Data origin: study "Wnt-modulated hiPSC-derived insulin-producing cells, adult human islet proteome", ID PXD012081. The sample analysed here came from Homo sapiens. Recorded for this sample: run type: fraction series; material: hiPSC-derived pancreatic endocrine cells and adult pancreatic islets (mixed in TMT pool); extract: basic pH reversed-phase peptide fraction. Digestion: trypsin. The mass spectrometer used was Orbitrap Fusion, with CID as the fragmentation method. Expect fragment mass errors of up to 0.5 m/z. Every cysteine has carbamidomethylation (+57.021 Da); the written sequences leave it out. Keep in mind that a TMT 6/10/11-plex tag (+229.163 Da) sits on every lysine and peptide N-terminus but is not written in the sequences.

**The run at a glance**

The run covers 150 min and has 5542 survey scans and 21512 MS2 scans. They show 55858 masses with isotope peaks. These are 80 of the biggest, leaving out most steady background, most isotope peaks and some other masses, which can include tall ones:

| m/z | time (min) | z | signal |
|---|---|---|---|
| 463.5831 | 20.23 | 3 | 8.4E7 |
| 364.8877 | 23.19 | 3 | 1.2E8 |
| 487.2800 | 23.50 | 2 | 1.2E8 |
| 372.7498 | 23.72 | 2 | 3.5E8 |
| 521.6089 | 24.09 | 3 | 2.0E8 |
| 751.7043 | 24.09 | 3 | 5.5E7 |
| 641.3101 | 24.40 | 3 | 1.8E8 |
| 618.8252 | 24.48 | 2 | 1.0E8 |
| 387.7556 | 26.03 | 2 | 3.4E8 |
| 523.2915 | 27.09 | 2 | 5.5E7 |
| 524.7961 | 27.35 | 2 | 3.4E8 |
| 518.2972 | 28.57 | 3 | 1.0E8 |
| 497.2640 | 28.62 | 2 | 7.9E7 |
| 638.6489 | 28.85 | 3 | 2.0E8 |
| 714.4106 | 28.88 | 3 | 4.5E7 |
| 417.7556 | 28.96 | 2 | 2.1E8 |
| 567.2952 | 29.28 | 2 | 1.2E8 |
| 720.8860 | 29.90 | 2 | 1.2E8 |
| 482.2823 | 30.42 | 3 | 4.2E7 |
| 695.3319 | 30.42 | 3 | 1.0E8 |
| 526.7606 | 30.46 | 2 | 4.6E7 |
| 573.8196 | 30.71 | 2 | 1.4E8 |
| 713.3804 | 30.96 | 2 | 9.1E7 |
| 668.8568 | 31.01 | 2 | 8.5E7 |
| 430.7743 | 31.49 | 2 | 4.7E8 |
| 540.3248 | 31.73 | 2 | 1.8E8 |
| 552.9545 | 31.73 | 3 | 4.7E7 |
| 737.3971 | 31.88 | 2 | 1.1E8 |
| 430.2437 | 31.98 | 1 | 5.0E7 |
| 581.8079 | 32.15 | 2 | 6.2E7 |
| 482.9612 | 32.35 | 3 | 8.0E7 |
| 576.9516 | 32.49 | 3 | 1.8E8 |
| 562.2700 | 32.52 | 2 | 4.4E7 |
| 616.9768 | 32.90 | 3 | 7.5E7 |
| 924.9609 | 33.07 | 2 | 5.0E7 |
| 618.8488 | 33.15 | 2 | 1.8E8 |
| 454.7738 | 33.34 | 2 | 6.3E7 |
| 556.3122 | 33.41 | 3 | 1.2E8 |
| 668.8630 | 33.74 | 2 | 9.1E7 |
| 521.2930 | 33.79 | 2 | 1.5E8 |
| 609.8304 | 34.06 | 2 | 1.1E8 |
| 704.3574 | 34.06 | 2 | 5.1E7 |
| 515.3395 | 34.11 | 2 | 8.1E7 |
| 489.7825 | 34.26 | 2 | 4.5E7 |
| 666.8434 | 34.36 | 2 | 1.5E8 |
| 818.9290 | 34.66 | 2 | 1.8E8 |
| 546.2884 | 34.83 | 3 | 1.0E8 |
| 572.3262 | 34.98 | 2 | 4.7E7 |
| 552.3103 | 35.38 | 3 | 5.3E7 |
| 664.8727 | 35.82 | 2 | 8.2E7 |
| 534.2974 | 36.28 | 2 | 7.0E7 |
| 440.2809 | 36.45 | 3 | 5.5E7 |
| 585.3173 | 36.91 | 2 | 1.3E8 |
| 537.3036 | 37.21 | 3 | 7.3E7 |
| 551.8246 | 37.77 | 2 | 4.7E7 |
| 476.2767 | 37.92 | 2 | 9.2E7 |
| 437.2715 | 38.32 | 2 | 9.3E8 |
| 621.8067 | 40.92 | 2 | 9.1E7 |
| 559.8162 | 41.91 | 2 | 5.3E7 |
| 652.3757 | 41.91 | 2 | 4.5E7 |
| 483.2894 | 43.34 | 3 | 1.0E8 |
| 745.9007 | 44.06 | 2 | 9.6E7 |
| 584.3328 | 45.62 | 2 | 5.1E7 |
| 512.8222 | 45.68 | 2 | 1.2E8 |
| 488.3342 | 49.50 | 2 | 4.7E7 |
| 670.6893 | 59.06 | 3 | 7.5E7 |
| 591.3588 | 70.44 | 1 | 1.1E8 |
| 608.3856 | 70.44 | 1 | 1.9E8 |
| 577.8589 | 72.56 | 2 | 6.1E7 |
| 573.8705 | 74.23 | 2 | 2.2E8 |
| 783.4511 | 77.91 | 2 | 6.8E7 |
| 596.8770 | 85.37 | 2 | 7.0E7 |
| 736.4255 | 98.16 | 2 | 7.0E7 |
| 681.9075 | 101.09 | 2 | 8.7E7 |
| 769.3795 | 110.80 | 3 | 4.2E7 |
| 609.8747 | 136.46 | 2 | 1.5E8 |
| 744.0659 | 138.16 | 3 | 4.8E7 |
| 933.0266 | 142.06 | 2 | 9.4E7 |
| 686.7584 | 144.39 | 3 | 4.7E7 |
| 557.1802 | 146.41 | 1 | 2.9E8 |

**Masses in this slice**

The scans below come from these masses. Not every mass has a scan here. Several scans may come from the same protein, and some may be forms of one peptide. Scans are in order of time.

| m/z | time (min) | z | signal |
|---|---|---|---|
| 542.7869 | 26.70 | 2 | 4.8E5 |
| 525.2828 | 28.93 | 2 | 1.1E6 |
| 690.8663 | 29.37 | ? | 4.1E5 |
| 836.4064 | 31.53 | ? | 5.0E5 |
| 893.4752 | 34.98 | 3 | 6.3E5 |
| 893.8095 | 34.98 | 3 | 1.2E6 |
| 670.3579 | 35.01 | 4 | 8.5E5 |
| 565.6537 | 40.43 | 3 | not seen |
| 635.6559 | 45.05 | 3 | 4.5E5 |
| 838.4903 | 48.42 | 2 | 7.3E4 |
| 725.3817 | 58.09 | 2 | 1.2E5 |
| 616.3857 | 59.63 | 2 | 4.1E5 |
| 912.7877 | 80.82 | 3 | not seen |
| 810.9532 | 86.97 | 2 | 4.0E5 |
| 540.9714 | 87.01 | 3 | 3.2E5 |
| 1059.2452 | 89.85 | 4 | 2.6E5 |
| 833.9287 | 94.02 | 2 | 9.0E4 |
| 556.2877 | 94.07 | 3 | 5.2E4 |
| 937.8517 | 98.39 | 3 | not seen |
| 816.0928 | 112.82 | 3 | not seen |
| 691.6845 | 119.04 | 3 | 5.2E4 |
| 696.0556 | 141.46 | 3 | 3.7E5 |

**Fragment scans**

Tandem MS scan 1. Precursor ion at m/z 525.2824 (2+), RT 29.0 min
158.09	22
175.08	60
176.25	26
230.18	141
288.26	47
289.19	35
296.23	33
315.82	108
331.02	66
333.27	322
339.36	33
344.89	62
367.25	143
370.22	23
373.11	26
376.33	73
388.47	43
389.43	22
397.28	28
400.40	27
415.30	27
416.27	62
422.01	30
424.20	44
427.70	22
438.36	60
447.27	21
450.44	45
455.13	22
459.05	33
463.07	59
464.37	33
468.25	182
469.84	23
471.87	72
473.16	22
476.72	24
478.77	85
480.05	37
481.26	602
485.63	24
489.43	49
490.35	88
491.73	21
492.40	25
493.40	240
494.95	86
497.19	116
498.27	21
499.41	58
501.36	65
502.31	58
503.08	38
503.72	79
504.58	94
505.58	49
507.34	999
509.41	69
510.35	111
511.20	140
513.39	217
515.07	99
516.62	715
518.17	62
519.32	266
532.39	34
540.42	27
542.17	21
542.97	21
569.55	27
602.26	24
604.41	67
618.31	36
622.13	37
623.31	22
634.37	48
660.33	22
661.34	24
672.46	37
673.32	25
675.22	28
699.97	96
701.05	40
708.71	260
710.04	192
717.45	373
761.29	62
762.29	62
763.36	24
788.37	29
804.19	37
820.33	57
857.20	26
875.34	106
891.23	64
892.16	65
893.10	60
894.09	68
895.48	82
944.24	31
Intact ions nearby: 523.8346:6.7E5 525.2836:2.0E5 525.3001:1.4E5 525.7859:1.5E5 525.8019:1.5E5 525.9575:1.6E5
Putative peptide: WVSDSAR
Confidence: strong
Source protein: Dual E2 ubiquitin-conjugating enzyme/E3 ubiquitin-protein ligase BIRC6 (BIRC6, Q9NR09)
Annotation: y1 at 175.08, y3 at 333.27, b1 at 416.27, b2-H2O at 497.19, b2-H2O isotope at 498.27, b2 at 515.07, parent-H2O 2+ at 516.62, b3 at 602.26, y6 at 634.37, b4 at 717.45, b6 at 875.34

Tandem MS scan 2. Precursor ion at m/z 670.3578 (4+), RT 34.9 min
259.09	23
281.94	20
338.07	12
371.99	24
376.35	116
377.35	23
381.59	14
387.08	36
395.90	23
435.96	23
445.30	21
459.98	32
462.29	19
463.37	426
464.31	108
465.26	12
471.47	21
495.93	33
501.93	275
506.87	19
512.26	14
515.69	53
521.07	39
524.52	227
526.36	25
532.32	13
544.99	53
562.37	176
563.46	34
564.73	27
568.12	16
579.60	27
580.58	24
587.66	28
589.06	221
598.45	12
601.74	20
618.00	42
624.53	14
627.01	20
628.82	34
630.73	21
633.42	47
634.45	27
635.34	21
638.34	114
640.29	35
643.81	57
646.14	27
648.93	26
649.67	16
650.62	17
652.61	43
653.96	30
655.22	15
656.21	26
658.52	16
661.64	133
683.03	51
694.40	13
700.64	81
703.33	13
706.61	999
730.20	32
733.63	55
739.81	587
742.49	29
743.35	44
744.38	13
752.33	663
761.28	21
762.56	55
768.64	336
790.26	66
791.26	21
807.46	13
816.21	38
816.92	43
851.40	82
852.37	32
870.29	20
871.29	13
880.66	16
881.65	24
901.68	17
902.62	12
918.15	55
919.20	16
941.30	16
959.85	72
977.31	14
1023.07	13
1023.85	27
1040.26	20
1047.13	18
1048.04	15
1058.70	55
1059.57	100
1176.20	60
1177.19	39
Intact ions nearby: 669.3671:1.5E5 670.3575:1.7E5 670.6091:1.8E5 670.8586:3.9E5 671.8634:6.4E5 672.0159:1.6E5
Putative peptide: SQSEEQEEPAKTDQAVSK
Confidence: very strong
Source protein: Calcium-independent phospholipase A2-gamma (PNPLA8, Q9NP80)
Annotation: y1 at 376.35, y1 isotope at 377.35, y2 at 463.37, y2 isotope at 464.31, y10 3+ at 501.93, b7 2+ at 524.52, y3 at 562.37, y3 isotope at 563.46, b8 2+ at 589.06, y4 at 633.42, y10 2+ at 752.33, b5 at 790.26, b5 isotope at 791.26, b11 2+ at 851.40

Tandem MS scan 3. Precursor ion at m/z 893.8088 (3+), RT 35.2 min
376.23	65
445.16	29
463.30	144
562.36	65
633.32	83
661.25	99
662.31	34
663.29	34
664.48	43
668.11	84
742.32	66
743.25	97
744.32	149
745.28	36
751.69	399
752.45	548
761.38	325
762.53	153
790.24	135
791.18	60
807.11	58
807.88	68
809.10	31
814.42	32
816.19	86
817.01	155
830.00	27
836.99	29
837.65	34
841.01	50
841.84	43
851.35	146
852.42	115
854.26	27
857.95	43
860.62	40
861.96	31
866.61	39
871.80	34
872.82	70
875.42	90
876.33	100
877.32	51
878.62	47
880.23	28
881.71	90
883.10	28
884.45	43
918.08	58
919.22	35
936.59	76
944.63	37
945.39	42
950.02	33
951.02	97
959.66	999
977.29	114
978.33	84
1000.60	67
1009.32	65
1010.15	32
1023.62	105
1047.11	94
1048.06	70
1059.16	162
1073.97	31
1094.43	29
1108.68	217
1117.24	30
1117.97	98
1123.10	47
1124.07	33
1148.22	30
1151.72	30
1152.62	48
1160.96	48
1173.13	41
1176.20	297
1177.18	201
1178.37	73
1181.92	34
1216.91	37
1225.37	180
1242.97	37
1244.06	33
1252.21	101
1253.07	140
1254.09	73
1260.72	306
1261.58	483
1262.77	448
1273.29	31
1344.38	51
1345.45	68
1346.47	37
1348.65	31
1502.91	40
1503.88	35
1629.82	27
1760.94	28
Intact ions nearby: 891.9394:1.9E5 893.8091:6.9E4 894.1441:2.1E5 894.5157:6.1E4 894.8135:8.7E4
Putative peptide: SQSEEQEEPAKTDQAVSK selected as M+1
Confidence: strong
Source protein: Calcium-independent phospholipase A2-gamma (PNPLA8, Q9NP80)
Annotation: y1 at 376.23, y2 at 463.30, y3 at 562.36, y4 at 633.32, b4 at 661.25, b4 isotope at 662.31, y8 2+ at 668.11, y5-NH3 at 744.32, y5-NH3 isotope at 745.28, y10 2+ at 752.45, y5 at 761.38, y5 isotope at 762.53, b5 at 790.24, b5 isotope at 791.18, y11 2+ at 816.19, b11 2+ at 851.35, y6 at 876.33, y6 isotope at 877.32, b13 2+ at 959.66, y7 at 977.29, y7 isotope at 978.33, b14 2+ at 1023.62, b15 2+ at 1059.16, y15 2+ at 1073.97, b16 2+ or y16-H2O 2+ at 1108.68, y16 2+ at 1117.97, y10 at 1502.91, y10 isotope at 1503.88, y12 at 1760.94

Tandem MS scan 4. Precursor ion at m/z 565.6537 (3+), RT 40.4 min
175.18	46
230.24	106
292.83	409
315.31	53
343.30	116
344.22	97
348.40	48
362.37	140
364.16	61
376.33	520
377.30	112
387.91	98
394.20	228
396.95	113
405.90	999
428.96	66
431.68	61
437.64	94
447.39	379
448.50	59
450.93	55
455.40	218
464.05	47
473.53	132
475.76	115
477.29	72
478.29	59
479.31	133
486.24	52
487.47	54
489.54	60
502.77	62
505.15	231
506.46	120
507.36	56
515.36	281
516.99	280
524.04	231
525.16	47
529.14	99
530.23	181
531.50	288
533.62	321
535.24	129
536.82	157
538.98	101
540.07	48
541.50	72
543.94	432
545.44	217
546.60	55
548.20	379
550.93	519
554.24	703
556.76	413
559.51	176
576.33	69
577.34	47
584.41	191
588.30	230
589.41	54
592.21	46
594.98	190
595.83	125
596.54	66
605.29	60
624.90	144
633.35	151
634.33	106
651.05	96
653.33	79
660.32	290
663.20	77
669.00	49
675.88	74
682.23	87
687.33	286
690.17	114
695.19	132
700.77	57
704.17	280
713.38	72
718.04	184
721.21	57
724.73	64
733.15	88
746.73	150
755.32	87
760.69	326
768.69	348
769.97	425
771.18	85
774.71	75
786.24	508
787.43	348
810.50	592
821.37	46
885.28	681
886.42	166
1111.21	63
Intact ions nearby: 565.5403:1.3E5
Putative peptide: DQDVVVPEHAK
Confidence: very strong
Source protein: Microtubule-associated protein 6 (MAP6, Q96JE9)
Annotation: y3 2+ at 292.83, y1 at 376.33, y1 isotope at 377.30, b5 2+ at 394.20, y5 2+ at 405.90, y2 at 447.39, y2 isotope at 448.50, y6 2+ at 455.40, y7 2+ at 505.15, y8 2+ at 554.24, b8 2+ at 556.76, y3 at 584.41, b3 at 588.30, b3 isotope at 589.41, b9 2+ at 624.90, b10 2+ at 660.32, y10 2+ at 675.88, b4 at 687.33, y4 at 713.38, b5 at 786.24, y5 at 810.50

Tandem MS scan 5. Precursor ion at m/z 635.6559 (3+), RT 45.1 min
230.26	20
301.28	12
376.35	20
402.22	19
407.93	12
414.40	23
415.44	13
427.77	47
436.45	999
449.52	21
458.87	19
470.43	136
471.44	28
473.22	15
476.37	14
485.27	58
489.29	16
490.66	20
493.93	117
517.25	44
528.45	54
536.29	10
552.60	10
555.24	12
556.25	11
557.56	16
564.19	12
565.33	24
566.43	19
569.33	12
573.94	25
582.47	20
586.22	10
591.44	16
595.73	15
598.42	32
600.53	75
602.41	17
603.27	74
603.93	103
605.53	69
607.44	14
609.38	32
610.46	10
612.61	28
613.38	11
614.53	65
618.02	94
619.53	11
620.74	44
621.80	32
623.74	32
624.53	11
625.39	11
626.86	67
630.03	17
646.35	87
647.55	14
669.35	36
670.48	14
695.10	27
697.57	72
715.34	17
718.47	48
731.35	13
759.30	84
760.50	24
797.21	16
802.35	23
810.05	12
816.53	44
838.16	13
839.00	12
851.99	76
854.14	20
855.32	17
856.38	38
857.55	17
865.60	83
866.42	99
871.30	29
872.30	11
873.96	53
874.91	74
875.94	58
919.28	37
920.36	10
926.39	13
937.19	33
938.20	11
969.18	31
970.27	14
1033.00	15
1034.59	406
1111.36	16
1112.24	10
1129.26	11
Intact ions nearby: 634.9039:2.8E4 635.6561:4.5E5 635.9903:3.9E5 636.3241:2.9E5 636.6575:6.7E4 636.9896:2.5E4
Putative peptide: GTEEICN(deam)GGMRPVVR
Confidence: very strong
Source protein: Dual E2 ubiquitin-conjugating enzyme/E3 ubiquitin-protein ligase BIRC6 (BIRC6, Q9NR09)
Annotation: y8 2+ at 436.45, y4 at 470.43, y4 isotope at 471.44, y9 2+ at 493.93, b3 at 517.25, y10 2+ at 573.94, b4 at 646.35, b4 isotope at 647.55, y12 2+ at 695.10, b11 2+ at 718.47, b5 or y13 2+ at 759.30, b13 2+ at 816.53, b14 2+ at 866.42, b7 at 1034.59

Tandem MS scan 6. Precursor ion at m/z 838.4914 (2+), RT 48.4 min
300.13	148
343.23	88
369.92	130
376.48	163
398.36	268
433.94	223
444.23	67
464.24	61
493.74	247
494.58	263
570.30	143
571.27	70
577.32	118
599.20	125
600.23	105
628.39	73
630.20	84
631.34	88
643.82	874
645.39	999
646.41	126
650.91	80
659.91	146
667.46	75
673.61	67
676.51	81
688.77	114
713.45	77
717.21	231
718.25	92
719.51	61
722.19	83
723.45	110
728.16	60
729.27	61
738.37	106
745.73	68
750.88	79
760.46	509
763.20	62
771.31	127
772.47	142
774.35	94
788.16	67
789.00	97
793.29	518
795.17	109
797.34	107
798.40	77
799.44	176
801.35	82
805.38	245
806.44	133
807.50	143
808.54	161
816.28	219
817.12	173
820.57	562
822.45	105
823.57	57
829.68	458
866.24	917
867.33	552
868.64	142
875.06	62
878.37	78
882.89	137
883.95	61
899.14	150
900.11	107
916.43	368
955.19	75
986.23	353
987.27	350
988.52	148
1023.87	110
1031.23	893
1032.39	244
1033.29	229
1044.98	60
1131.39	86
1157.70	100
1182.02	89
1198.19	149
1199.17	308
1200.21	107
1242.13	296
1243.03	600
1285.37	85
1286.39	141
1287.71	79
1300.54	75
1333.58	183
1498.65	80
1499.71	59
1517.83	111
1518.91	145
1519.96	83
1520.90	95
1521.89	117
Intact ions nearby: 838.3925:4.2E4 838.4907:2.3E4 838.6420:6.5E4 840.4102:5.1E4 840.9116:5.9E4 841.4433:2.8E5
Putative peptide: ITTGAQDDLRK
Confidence: very strong
Source protein: Mitochondrial inner membrane m-AAA protease component AFG3L2 (AFG3L2, Q9Y4W6)
Annotation: b1 at 343.23, b2 at 444.23, y3-NH3 at 628.39, y3 at 645.39, y3 isotope at 646.41, b10 2+ at 650.91, y10 2+ at 667.46, y4 at 760.46, b6 at 801.35, parent-H2O 2+ at 829.68, b7 at 916.43, b10 at 1300.54, y10 at 1333.58

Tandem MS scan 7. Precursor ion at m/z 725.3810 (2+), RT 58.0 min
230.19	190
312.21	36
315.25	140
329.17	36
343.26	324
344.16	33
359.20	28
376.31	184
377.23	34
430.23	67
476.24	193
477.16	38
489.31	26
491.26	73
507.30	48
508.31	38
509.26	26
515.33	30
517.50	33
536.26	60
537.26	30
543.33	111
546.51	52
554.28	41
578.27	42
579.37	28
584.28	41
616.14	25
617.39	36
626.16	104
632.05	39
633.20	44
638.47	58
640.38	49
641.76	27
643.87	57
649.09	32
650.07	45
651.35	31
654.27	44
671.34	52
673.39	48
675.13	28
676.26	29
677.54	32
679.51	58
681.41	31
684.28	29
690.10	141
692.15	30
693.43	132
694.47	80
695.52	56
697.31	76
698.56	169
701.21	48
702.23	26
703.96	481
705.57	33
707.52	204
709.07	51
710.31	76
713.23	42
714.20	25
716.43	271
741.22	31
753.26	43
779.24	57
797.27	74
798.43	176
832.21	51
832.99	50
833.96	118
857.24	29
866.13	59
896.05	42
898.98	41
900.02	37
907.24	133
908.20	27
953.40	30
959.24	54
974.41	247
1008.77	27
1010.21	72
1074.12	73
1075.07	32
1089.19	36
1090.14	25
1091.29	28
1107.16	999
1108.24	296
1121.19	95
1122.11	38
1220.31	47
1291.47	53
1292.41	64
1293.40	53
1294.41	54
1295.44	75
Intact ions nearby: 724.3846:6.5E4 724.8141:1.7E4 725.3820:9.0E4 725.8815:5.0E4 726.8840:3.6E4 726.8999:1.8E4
Putative peptide: LPGSSSSEFPGR
Confidence: very strong
Source protein: Protein-glucosylgalactosylhydroxylysine glucosidase (PGGHG, Q32M88)
Annotation: a1 at 315.25, y3 at 329.17, b1 at 343.26, y4 at 476.24, b4 at 584.28, b5 at 671.34, parent-H2O 2+ at 716.43, y7 at 779.24, y9 at 953.40, b8 at 974.41, y11 at 1107.16, y11 isotope at 1108.24

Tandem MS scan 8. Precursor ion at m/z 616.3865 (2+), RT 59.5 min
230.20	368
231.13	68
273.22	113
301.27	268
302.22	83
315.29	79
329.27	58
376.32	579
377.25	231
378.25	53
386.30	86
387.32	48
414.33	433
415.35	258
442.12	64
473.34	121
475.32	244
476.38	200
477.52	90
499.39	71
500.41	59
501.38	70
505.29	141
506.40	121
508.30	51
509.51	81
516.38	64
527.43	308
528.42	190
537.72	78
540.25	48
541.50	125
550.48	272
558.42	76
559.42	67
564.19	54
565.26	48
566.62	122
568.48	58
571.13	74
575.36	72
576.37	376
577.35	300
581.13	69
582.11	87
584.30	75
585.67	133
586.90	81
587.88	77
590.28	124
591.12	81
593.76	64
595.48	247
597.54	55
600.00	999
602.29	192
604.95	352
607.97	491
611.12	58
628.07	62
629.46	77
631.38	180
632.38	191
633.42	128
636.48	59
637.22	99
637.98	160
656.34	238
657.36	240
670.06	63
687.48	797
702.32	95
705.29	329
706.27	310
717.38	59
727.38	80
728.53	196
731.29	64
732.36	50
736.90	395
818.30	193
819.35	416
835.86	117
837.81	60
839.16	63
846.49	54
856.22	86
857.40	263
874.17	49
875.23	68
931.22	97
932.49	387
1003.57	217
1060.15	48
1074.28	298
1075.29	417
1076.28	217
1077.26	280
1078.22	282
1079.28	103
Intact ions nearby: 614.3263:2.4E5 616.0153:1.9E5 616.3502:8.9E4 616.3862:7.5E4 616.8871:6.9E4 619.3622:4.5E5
Putative peptide: ALIEAEK
Confidence: strong
Alternative assignments: ALLEAEK, very weak
Source protein: Erlin-2 (ERLIN2, O94905) (or a close relative)
Annotation (top candidate): a1 at 273.22, b1 at 301.27, y1 at 376.32, a2 at 386.30, b2 at 414.33, a3 at 499.39, y2 at 505.29, b3 at 527.43, y3-H2O at 558.42, y3 at 576.37, b4 at 656.34, y4 at 705.29, b5 at 727.38

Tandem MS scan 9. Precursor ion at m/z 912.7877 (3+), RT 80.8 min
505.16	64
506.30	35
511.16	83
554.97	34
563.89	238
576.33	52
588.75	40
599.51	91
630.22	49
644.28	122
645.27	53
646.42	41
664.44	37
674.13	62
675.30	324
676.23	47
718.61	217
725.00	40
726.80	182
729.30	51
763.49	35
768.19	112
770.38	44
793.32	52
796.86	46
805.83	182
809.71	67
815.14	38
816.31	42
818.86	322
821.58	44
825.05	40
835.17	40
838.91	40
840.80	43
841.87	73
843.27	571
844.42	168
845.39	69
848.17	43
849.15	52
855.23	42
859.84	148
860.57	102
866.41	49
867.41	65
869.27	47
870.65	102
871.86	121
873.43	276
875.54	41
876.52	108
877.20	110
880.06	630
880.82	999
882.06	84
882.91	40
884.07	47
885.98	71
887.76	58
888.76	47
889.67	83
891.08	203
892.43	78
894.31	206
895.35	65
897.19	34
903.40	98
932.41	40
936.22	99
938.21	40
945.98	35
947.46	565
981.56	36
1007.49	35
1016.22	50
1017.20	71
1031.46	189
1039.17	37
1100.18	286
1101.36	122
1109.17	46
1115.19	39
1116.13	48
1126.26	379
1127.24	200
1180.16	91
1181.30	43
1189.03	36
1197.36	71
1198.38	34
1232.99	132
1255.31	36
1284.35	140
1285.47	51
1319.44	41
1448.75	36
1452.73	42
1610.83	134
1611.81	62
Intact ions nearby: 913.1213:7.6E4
Putative peptide: SSGDVPAPCPSPSAAPGVGSVEQTPR
Confidence: strong
Source protein: Cyclin-dependent kinase inhibitor 1C (CDKN1C, P49918)
Annotation: y11 2+ at 563.89, y12 2+ or b10 2+ at 599.51, y5 at 630.22, b5 at 675.30, b5 isotope at 676.23, y15 2+ at 726.80, y6 at 729.30, b15 2+ at 805.83, y7 at 816.31, y17 2+ at 818.86, b7 at 843.27, b7 isotope at 844.42, y8 at 873.43, y19 2+ at 947.46, y21 2+ at 1031.46, b9 at 1100.18, b9 isotope at 1101.36, y11 at 1126.26, y11 isotope at 1127.24, b24 2+ at 1232.99, b11 at 1284.35, b11 isotope at 1285.47, y15 at 1452.73, b15 at 1610.83, b15 isotope at 1611.81

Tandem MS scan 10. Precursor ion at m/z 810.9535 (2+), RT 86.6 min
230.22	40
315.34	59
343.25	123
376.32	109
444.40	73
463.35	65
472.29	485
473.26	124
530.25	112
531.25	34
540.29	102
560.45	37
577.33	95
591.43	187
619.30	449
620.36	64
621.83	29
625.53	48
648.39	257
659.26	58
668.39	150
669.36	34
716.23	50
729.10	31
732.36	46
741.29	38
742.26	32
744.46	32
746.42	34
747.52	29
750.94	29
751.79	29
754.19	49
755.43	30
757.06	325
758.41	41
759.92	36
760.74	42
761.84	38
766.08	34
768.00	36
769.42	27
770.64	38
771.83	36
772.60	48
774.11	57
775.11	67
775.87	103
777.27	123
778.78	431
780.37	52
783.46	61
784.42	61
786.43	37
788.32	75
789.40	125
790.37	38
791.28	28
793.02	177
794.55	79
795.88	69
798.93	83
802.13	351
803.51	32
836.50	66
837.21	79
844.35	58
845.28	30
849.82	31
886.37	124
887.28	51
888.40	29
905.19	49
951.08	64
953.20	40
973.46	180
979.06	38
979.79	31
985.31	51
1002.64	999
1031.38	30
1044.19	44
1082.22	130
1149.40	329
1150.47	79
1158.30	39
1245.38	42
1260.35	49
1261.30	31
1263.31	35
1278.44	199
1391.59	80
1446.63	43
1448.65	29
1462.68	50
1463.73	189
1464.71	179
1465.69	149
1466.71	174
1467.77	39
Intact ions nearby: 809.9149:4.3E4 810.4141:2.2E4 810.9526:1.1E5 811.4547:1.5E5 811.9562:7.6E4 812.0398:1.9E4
Putative peptide: LEFPQEANSK
Confidence: very strong
Source protein: Ras-related protein Rab-33A (RAB33A, Q14088)
Annotation: a1 at 315.34, b1 at 343.25, y1 at 376.32, y2 at 463.35, b2 at 472.29, b2 isotope at 473.26, y3 at 577.33, a3 at 591.43, b3 at 619.30, b3 isotope at 620.36, y4 at 648.39, y5 at 777.27, parent-H2O 2+ at 802.13, b5 at 844.35, b5 isotope at 845.28, b6 at 973.46, y7 at 1002.64, y8 at 1149.40, y8 isotope at 1150.47, y9 at 1278.44

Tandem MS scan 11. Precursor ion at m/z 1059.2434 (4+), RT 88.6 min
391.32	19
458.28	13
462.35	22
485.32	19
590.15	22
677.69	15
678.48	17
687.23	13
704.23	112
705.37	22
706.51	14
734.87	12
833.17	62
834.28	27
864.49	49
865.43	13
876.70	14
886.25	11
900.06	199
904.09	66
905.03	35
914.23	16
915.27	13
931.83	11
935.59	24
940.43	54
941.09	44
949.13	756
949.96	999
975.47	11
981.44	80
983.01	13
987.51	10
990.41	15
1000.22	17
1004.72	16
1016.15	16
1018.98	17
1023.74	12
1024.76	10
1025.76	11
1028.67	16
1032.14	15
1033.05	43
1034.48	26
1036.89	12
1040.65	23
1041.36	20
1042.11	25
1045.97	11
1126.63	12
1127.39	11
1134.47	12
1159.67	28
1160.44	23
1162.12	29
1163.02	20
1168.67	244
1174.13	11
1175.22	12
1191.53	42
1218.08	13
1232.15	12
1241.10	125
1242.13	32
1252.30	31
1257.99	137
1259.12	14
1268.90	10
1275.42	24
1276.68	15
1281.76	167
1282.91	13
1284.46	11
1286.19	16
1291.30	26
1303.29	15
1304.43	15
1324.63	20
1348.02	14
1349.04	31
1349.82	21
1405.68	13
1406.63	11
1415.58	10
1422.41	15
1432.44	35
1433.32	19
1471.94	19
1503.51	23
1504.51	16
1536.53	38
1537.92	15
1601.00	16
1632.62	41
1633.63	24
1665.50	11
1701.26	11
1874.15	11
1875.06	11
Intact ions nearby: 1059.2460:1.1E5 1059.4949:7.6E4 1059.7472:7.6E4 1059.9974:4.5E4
Putative peptide: AKQEPEVNGGSGDAVPSGNEVSENMEEEAENQAESR selected as M+1
Confidence: moderate
Alternative assignments: AKQEPEVNGGSGDAVPSGNEVSEN(deam)MEEEAENQAESR, very weak
Source protein: Nuclear autoantigenic sperm protein (NASP, P49321)
Annotation (top candidate): y5 at 590.15, y6 at 704.23, y6 isotope at 705.37, b13 2+ at 864.49, b14 2+ at 900.06, y8 at 904.09, y8 isotope at 905.03, b15 2+ at 949.96, y21 2+ at 1168.67, b20 2+ at 1191.53, b21 2+ at 1241.10, b22-H2O 2+ at 1275.42, y11 at 1291.30, b23 2+ at 1349.04, y13 at 1536.53

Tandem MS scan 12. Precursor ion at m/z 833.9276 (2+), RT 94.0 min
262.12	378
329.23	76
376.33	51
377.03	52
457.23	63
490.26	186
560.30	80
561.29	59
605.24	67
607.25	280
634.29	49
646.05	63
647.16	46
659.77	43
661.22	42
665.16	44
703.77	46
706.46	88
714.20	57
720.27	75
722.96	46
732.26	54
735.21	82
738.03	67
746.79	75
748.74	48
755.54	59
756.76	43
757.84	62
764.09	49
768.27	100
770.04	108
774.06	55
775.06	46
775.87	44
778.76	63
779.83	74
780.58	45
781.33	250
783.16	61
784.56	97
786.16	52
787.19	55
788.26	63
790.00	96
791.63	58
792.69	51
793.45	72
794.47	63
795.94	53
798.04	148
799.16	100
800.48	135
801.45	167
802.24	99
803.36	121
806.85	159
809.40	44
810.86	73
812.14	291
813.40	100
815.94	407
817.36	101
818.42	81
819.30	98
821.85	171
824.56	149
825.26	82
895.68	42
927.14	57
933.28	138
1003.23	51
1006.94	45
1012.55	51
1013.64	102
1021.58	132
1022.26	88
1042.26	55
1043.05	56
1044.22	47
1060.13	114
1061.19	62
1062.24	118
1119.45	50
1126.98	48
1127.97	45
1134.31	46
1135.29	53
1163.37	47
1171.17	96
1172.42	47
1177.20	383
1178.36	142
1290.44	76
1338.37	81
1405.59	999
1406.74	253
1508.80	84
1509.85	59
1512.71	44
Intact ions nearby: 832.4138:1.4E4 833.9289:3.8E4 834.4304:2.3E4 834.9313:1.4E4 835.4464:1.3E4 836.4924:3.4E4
Putative peptide: VYDQVVEDLN(deam)SR
Confidence: very strong
Source protein: RNA polymerase II subunit A C-terminal domain phosphatase SSU72 (SSU72, Q9NP77)
Annotation: y2 at 262.12, b1 at 329.23, y3 at 377.03, y4 at 490.26, y5 at 605.24, b3 at 607.25, b4 at 735.21, b5-NH3 at 817.36, parent-H2O 2+ at 824.56, b6 at 933.28, y9-H2O at 1042.26, y9 at 1060.13, y9 isotope at 1061.19, b7 at 1062.24, b8 at 1177.20, b8 isotope at 1178.36, b9 at 1290.44, y11 at 1338.37, b10 at 1405.59, b10 isotope at 1406.74

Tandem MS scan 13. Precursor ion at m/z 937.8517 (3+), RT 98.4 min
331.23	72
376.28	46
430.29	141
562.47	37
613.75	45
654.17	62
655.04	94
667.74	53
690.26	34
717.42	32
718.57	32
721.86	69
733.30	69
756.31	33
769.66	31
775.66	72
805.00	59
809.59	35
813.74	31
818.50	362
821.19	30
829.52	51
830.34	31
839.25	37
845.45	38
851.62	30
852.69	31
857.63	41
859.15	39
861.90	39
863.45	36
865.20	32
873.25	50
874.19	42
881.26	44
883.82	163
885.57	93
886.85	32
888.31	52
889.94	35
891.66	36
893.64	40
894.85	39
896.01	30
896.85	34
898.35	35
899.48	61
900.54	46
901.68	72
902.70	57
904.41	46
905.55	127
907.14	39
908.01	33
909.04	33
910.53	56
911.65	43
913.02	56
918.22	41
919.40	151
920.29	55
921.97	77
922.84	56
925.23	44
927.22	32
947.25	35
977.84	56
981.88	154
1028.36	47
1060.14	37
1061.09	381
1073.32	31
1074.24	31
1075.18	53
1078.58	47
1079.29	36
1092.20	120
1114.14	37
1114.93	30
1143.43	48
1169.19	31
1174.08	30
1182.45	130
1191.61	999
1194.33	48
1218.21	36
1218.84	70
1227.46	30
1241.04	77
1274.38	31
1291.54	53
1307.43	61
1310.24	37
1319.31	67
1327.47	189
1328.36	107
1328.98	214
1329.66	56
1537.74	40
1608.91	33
Putative peptide: TVPGATTTSSAATETMENVKK
Confidence: very strong
Source protein: Transcription initiation factor TFIID subunit 4 (TAF4, O00268)
Annotation: b1 at 331.23, y1 at 376.28, b2 at 430.29, y2 at 733.30, b6 at 756.31, y10 2+ at 805.00, y12 2+ at 883.82, b18-H2O 2+ or b18-NH3 2+ at 981.88, y19-H2O 2+ at 1182.45, y19 2+ at 1191.61, y20 2+ at 1241.04, y9 at 1537.74, y10 at 1608.91

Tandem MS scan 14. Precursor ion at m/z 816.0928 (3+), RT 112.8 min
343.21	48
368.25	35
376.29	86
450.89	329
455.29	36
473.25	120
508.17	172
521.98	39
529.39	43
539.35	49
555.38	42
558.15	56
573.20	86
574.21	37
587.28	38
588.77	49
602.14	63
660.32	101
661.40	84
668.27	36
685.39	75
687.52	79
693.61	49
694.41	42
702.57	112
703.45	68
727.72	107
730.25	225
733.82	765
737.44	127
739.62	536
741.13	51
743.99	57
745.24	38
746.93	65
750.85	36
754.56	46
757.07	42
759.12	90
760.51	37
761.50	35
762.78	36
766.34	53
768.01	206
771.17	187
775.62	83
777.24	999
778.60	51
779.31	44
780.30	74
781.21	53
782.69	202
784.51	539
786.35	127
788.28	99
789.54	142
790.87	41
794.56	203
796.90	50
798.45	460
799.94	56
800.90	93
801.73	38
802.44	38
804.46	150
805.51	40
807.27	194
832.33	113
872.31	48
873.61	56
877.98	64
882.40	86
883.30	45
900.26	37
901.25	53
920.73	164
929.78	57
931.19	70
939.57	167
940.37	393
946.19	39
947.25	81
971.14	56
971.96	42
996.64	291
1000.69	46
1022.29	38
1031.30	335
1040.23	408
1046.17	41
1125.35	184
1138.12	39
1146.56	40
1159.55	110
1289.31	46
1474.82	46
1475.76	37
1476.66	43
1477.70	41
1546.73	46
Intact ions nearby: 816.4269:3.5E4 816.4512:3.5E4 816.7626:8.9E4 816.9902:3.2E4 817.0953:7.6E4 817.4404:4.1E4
Putative peptide: KPTDGASSSNCVTDISHLV
Confidence: very strong
Source protein: Nuclear autoantigenic sperm protein (NASP, P49321)
Annotation: y3 at 368.25, b4 2+ at 450.89, y4 at 455.29, b1 at 587.28, b10 2+ at 702.57, b17 3+ at 739.62, b18 3+ at 777.24, b11 2+ at 782.69, y7 at 784.51, b12 2+ at 832.33, b5-H2O at 939.57, b14 2+ at 940.37, b15 2+ at 996.64, b16-H2O 2+ at 1031.30, b16 2+ at 1040.23, y15 at 1546.73

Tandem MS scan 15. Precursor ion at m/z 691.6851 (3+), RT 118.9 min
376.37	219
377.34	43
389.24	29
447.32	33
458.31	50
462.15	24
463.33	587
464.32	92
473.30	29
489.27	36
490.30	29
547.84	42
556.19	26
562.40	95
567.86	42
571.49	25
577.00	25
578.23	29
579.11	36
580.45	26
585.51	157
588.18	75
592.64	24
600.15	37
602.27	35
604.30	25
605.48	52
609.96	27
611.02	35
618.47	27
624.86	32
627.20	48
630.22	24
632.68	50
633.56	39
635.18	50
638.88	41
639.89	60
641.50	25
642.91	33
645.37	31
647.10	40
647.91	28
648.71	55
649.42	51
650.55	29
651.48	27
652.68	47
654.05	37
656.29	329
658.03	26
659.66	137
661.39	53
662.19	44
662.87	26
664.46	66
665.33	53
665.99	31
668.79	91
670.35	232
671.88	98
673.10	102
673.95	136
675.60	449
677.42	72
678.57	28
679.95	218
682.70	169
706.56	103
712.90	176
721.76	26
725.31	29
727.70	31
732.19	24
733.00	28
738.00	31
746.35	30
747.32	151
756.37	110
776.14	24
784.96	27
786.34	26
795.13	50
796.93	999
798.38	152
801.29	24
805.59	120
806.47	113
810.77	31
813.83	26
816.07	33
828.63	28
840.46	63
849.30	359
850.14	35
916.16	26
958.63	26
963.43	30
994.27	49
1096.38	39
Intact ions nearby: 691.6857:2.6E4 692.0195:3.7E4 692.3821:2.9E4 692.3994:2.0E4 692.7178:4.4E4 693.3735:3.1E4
Putative peptide: DIPNM(ox)FMDSAGSVSK
Confidence: moderate
Alternative assignments: DIPNMFM(ox)DSAGSVSK, very weak
Source protein: Erlin-2 (ERLIN2, O94905)
Annotation (top candidate): y1 at 376.37, y1 isotope at 377.34, b2 at 458.31, y2 at 463.33, y2 isotope at 464.32, y3 at 562.40, y4 at 649.42, b10-H2O 2+ at 675.60, y5 at 706.56, b11 2+ at 712.90, b12-H2O 2+ at 747.32, b12 2+ at 756.37, b13-H2O 2+ at 796.93, b5-H2O at 798.38, b14 2+ at 849.30

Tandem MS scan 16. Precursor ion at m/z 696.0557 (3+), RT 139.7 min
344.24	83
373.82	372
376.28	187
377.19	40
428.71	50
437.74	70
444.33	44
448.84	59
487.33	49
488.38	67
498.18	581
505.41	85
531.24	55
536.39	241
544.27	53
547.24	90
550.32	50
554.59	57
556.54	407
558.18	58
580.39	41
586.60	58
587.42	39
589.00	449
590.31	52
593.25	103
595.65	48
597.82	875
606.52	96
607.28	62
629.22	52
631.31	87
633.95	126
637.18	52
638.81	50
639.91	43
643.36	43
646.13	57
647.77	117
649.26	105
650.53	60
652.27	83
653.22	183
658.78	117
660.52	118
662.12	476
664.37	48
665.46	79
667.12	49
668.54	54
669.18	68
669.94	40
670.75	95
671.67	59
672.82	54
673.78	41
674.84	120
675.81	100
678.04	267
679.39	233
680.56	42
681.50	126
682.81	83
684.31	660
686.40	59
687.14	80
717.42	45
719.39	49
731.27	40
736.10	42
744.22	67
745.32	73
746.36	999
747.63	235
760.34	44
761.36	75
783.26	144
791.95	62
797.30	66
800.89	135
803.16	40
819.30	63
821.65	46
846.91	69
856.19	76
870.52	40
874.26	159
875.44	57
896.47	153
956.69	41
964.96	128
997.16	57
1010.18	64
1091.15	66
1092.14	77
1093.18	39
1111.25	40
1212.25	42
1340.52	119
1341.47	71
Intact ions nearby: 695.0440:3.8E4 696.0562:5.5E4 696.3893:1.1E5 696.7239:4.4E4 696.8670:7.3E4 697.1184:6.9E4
Putative peptide: NPGVWLNTTQPLCK
Confidence: very strong
Source protein: Methyl-CpG-binding domain protein 3 (MBD3, O95983)
Annotation: b1 at 344.24, y4 2+ at 373.82, y1 at 376.28, y1 isotope at 377.19, b3 at 498.18, y2 at 536.39, b8-H2O 2+ at 547.24, b8 2+ at 556.54, b9-H2O 2+ at 597.82, y3-H2O at 631.31, y3 at 649.26, y9 2+ at 652.27, b10-H2O 2+ at 662.12, b10 2+ at 670.75, y10 2+ at 745.32, y4 at 746.36, b5 at 783.26, y5 at 874.26, y5 isotope at 875.44, b6 at 896.47, b10 at 1340.52, b10 isotope at 1341.47

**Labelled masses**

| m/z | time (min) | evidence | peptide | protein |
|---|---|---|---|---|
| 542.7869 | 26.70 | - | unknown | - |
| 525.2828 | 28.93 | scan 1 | WVSDSAR | BIRC6 |
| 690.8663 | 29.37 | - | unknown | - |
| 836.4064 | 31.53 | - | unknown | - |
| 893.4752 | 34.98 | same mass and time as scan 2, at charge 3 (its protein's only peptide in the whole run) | SQSEEQEEPAKTDQAVSK | PNPLA8 (rests on one peptide) |
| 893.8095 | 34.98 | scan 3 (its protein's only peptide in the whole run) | SQSEEQEEPAKTDQAVSK selected as M+1 | PNPLA8 (rests on one peptide) |
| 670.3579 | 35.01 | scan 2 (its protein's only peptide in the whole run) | SQSEEQEEPAKTDQAVSK | PNPLA8 (rests on one peptide) |
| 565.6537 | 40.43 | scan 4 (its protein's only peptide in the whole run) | DQDVVVPEHAK | MAP6 (rests on one peptide) |
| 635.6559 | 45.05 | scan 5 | GTEEICN(deam)GGMRPVVR | BIRC6 |
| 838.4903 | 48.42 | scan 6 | ITTGAQDDLRK | AFG3L2 |
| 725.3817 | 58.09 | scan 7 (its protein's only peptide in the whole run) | LPGSSSSEFPGR | PGGHG (rests on one peptide) |
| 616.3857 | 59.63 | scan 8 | ALIEAEK | ERLIN2 (or a close relative) |
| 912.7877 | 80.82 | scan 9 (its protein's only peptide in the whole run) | SSGDVPAPCPSPSAAPGVGSVEQTPR | CDKN1C (rests on one peptide) |
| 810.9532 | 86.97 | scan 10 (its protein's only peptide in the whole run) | LEFPQEANSK | RAB33A (rests on one peptide) |
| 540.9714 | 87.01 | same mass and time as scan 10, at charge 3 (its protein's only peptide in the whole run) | LEFPQEANSK | RAB33A (rests on one peptide) |
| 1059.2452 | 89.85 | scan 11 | AKQEPEVNGGSGDAVPSGNEVSENMEEEAENQAESR selected as M+1 (uncertain) | NASP |
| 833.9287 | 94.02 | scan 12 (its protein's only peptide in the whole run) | VYDQVVEDLN(deam)SR | SSU72 (rests on one peptide) |
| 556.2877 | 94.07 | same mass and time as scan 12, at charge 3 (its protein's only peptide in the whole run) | VYDQVVEDLN(deam)SR | SSU72 (rests on one peptide) |
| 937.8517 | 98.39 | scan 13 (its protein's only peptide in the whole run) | TVPGATTTSSAATETMENVKK | TAF4 (rests on one peptide) |
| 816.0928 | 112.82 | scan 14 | KPTDGASSSNCVTDISHLV | NASP |
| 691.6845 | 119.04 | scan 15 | DIPNM(ox)FMDSAGSVSK (site uncertain) | ERLIN2 |
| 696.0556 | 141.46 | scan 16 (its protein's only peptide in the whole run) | NPGVWLNTTQPLCK | MBD3 (rests on one peptide) |

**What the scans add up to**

- Scans 1 and 5: 2 peptides of Dual E2 ubiquitin-conjugating enzyme/E3 ubiquitin-protein ligase BIRC6 (BIRC6, Q9NR09). These scans cover residues 1231-1245 and 3456-3462 of its 4857 residues.
- Scans 8 and 15: 2 peptides of Erlin-2 (ERLIN2, O94905). These scans cover residues 214-220 and 300-314 of its 339 residues. 1 of the peptides could also come from a close relative.
- Scans 11 and 14: 2 peptides of Nuclear autoantigenic sperm protein (NASP, P49321). These scans cover residues 698-716 and 735-770 of its 788 residues.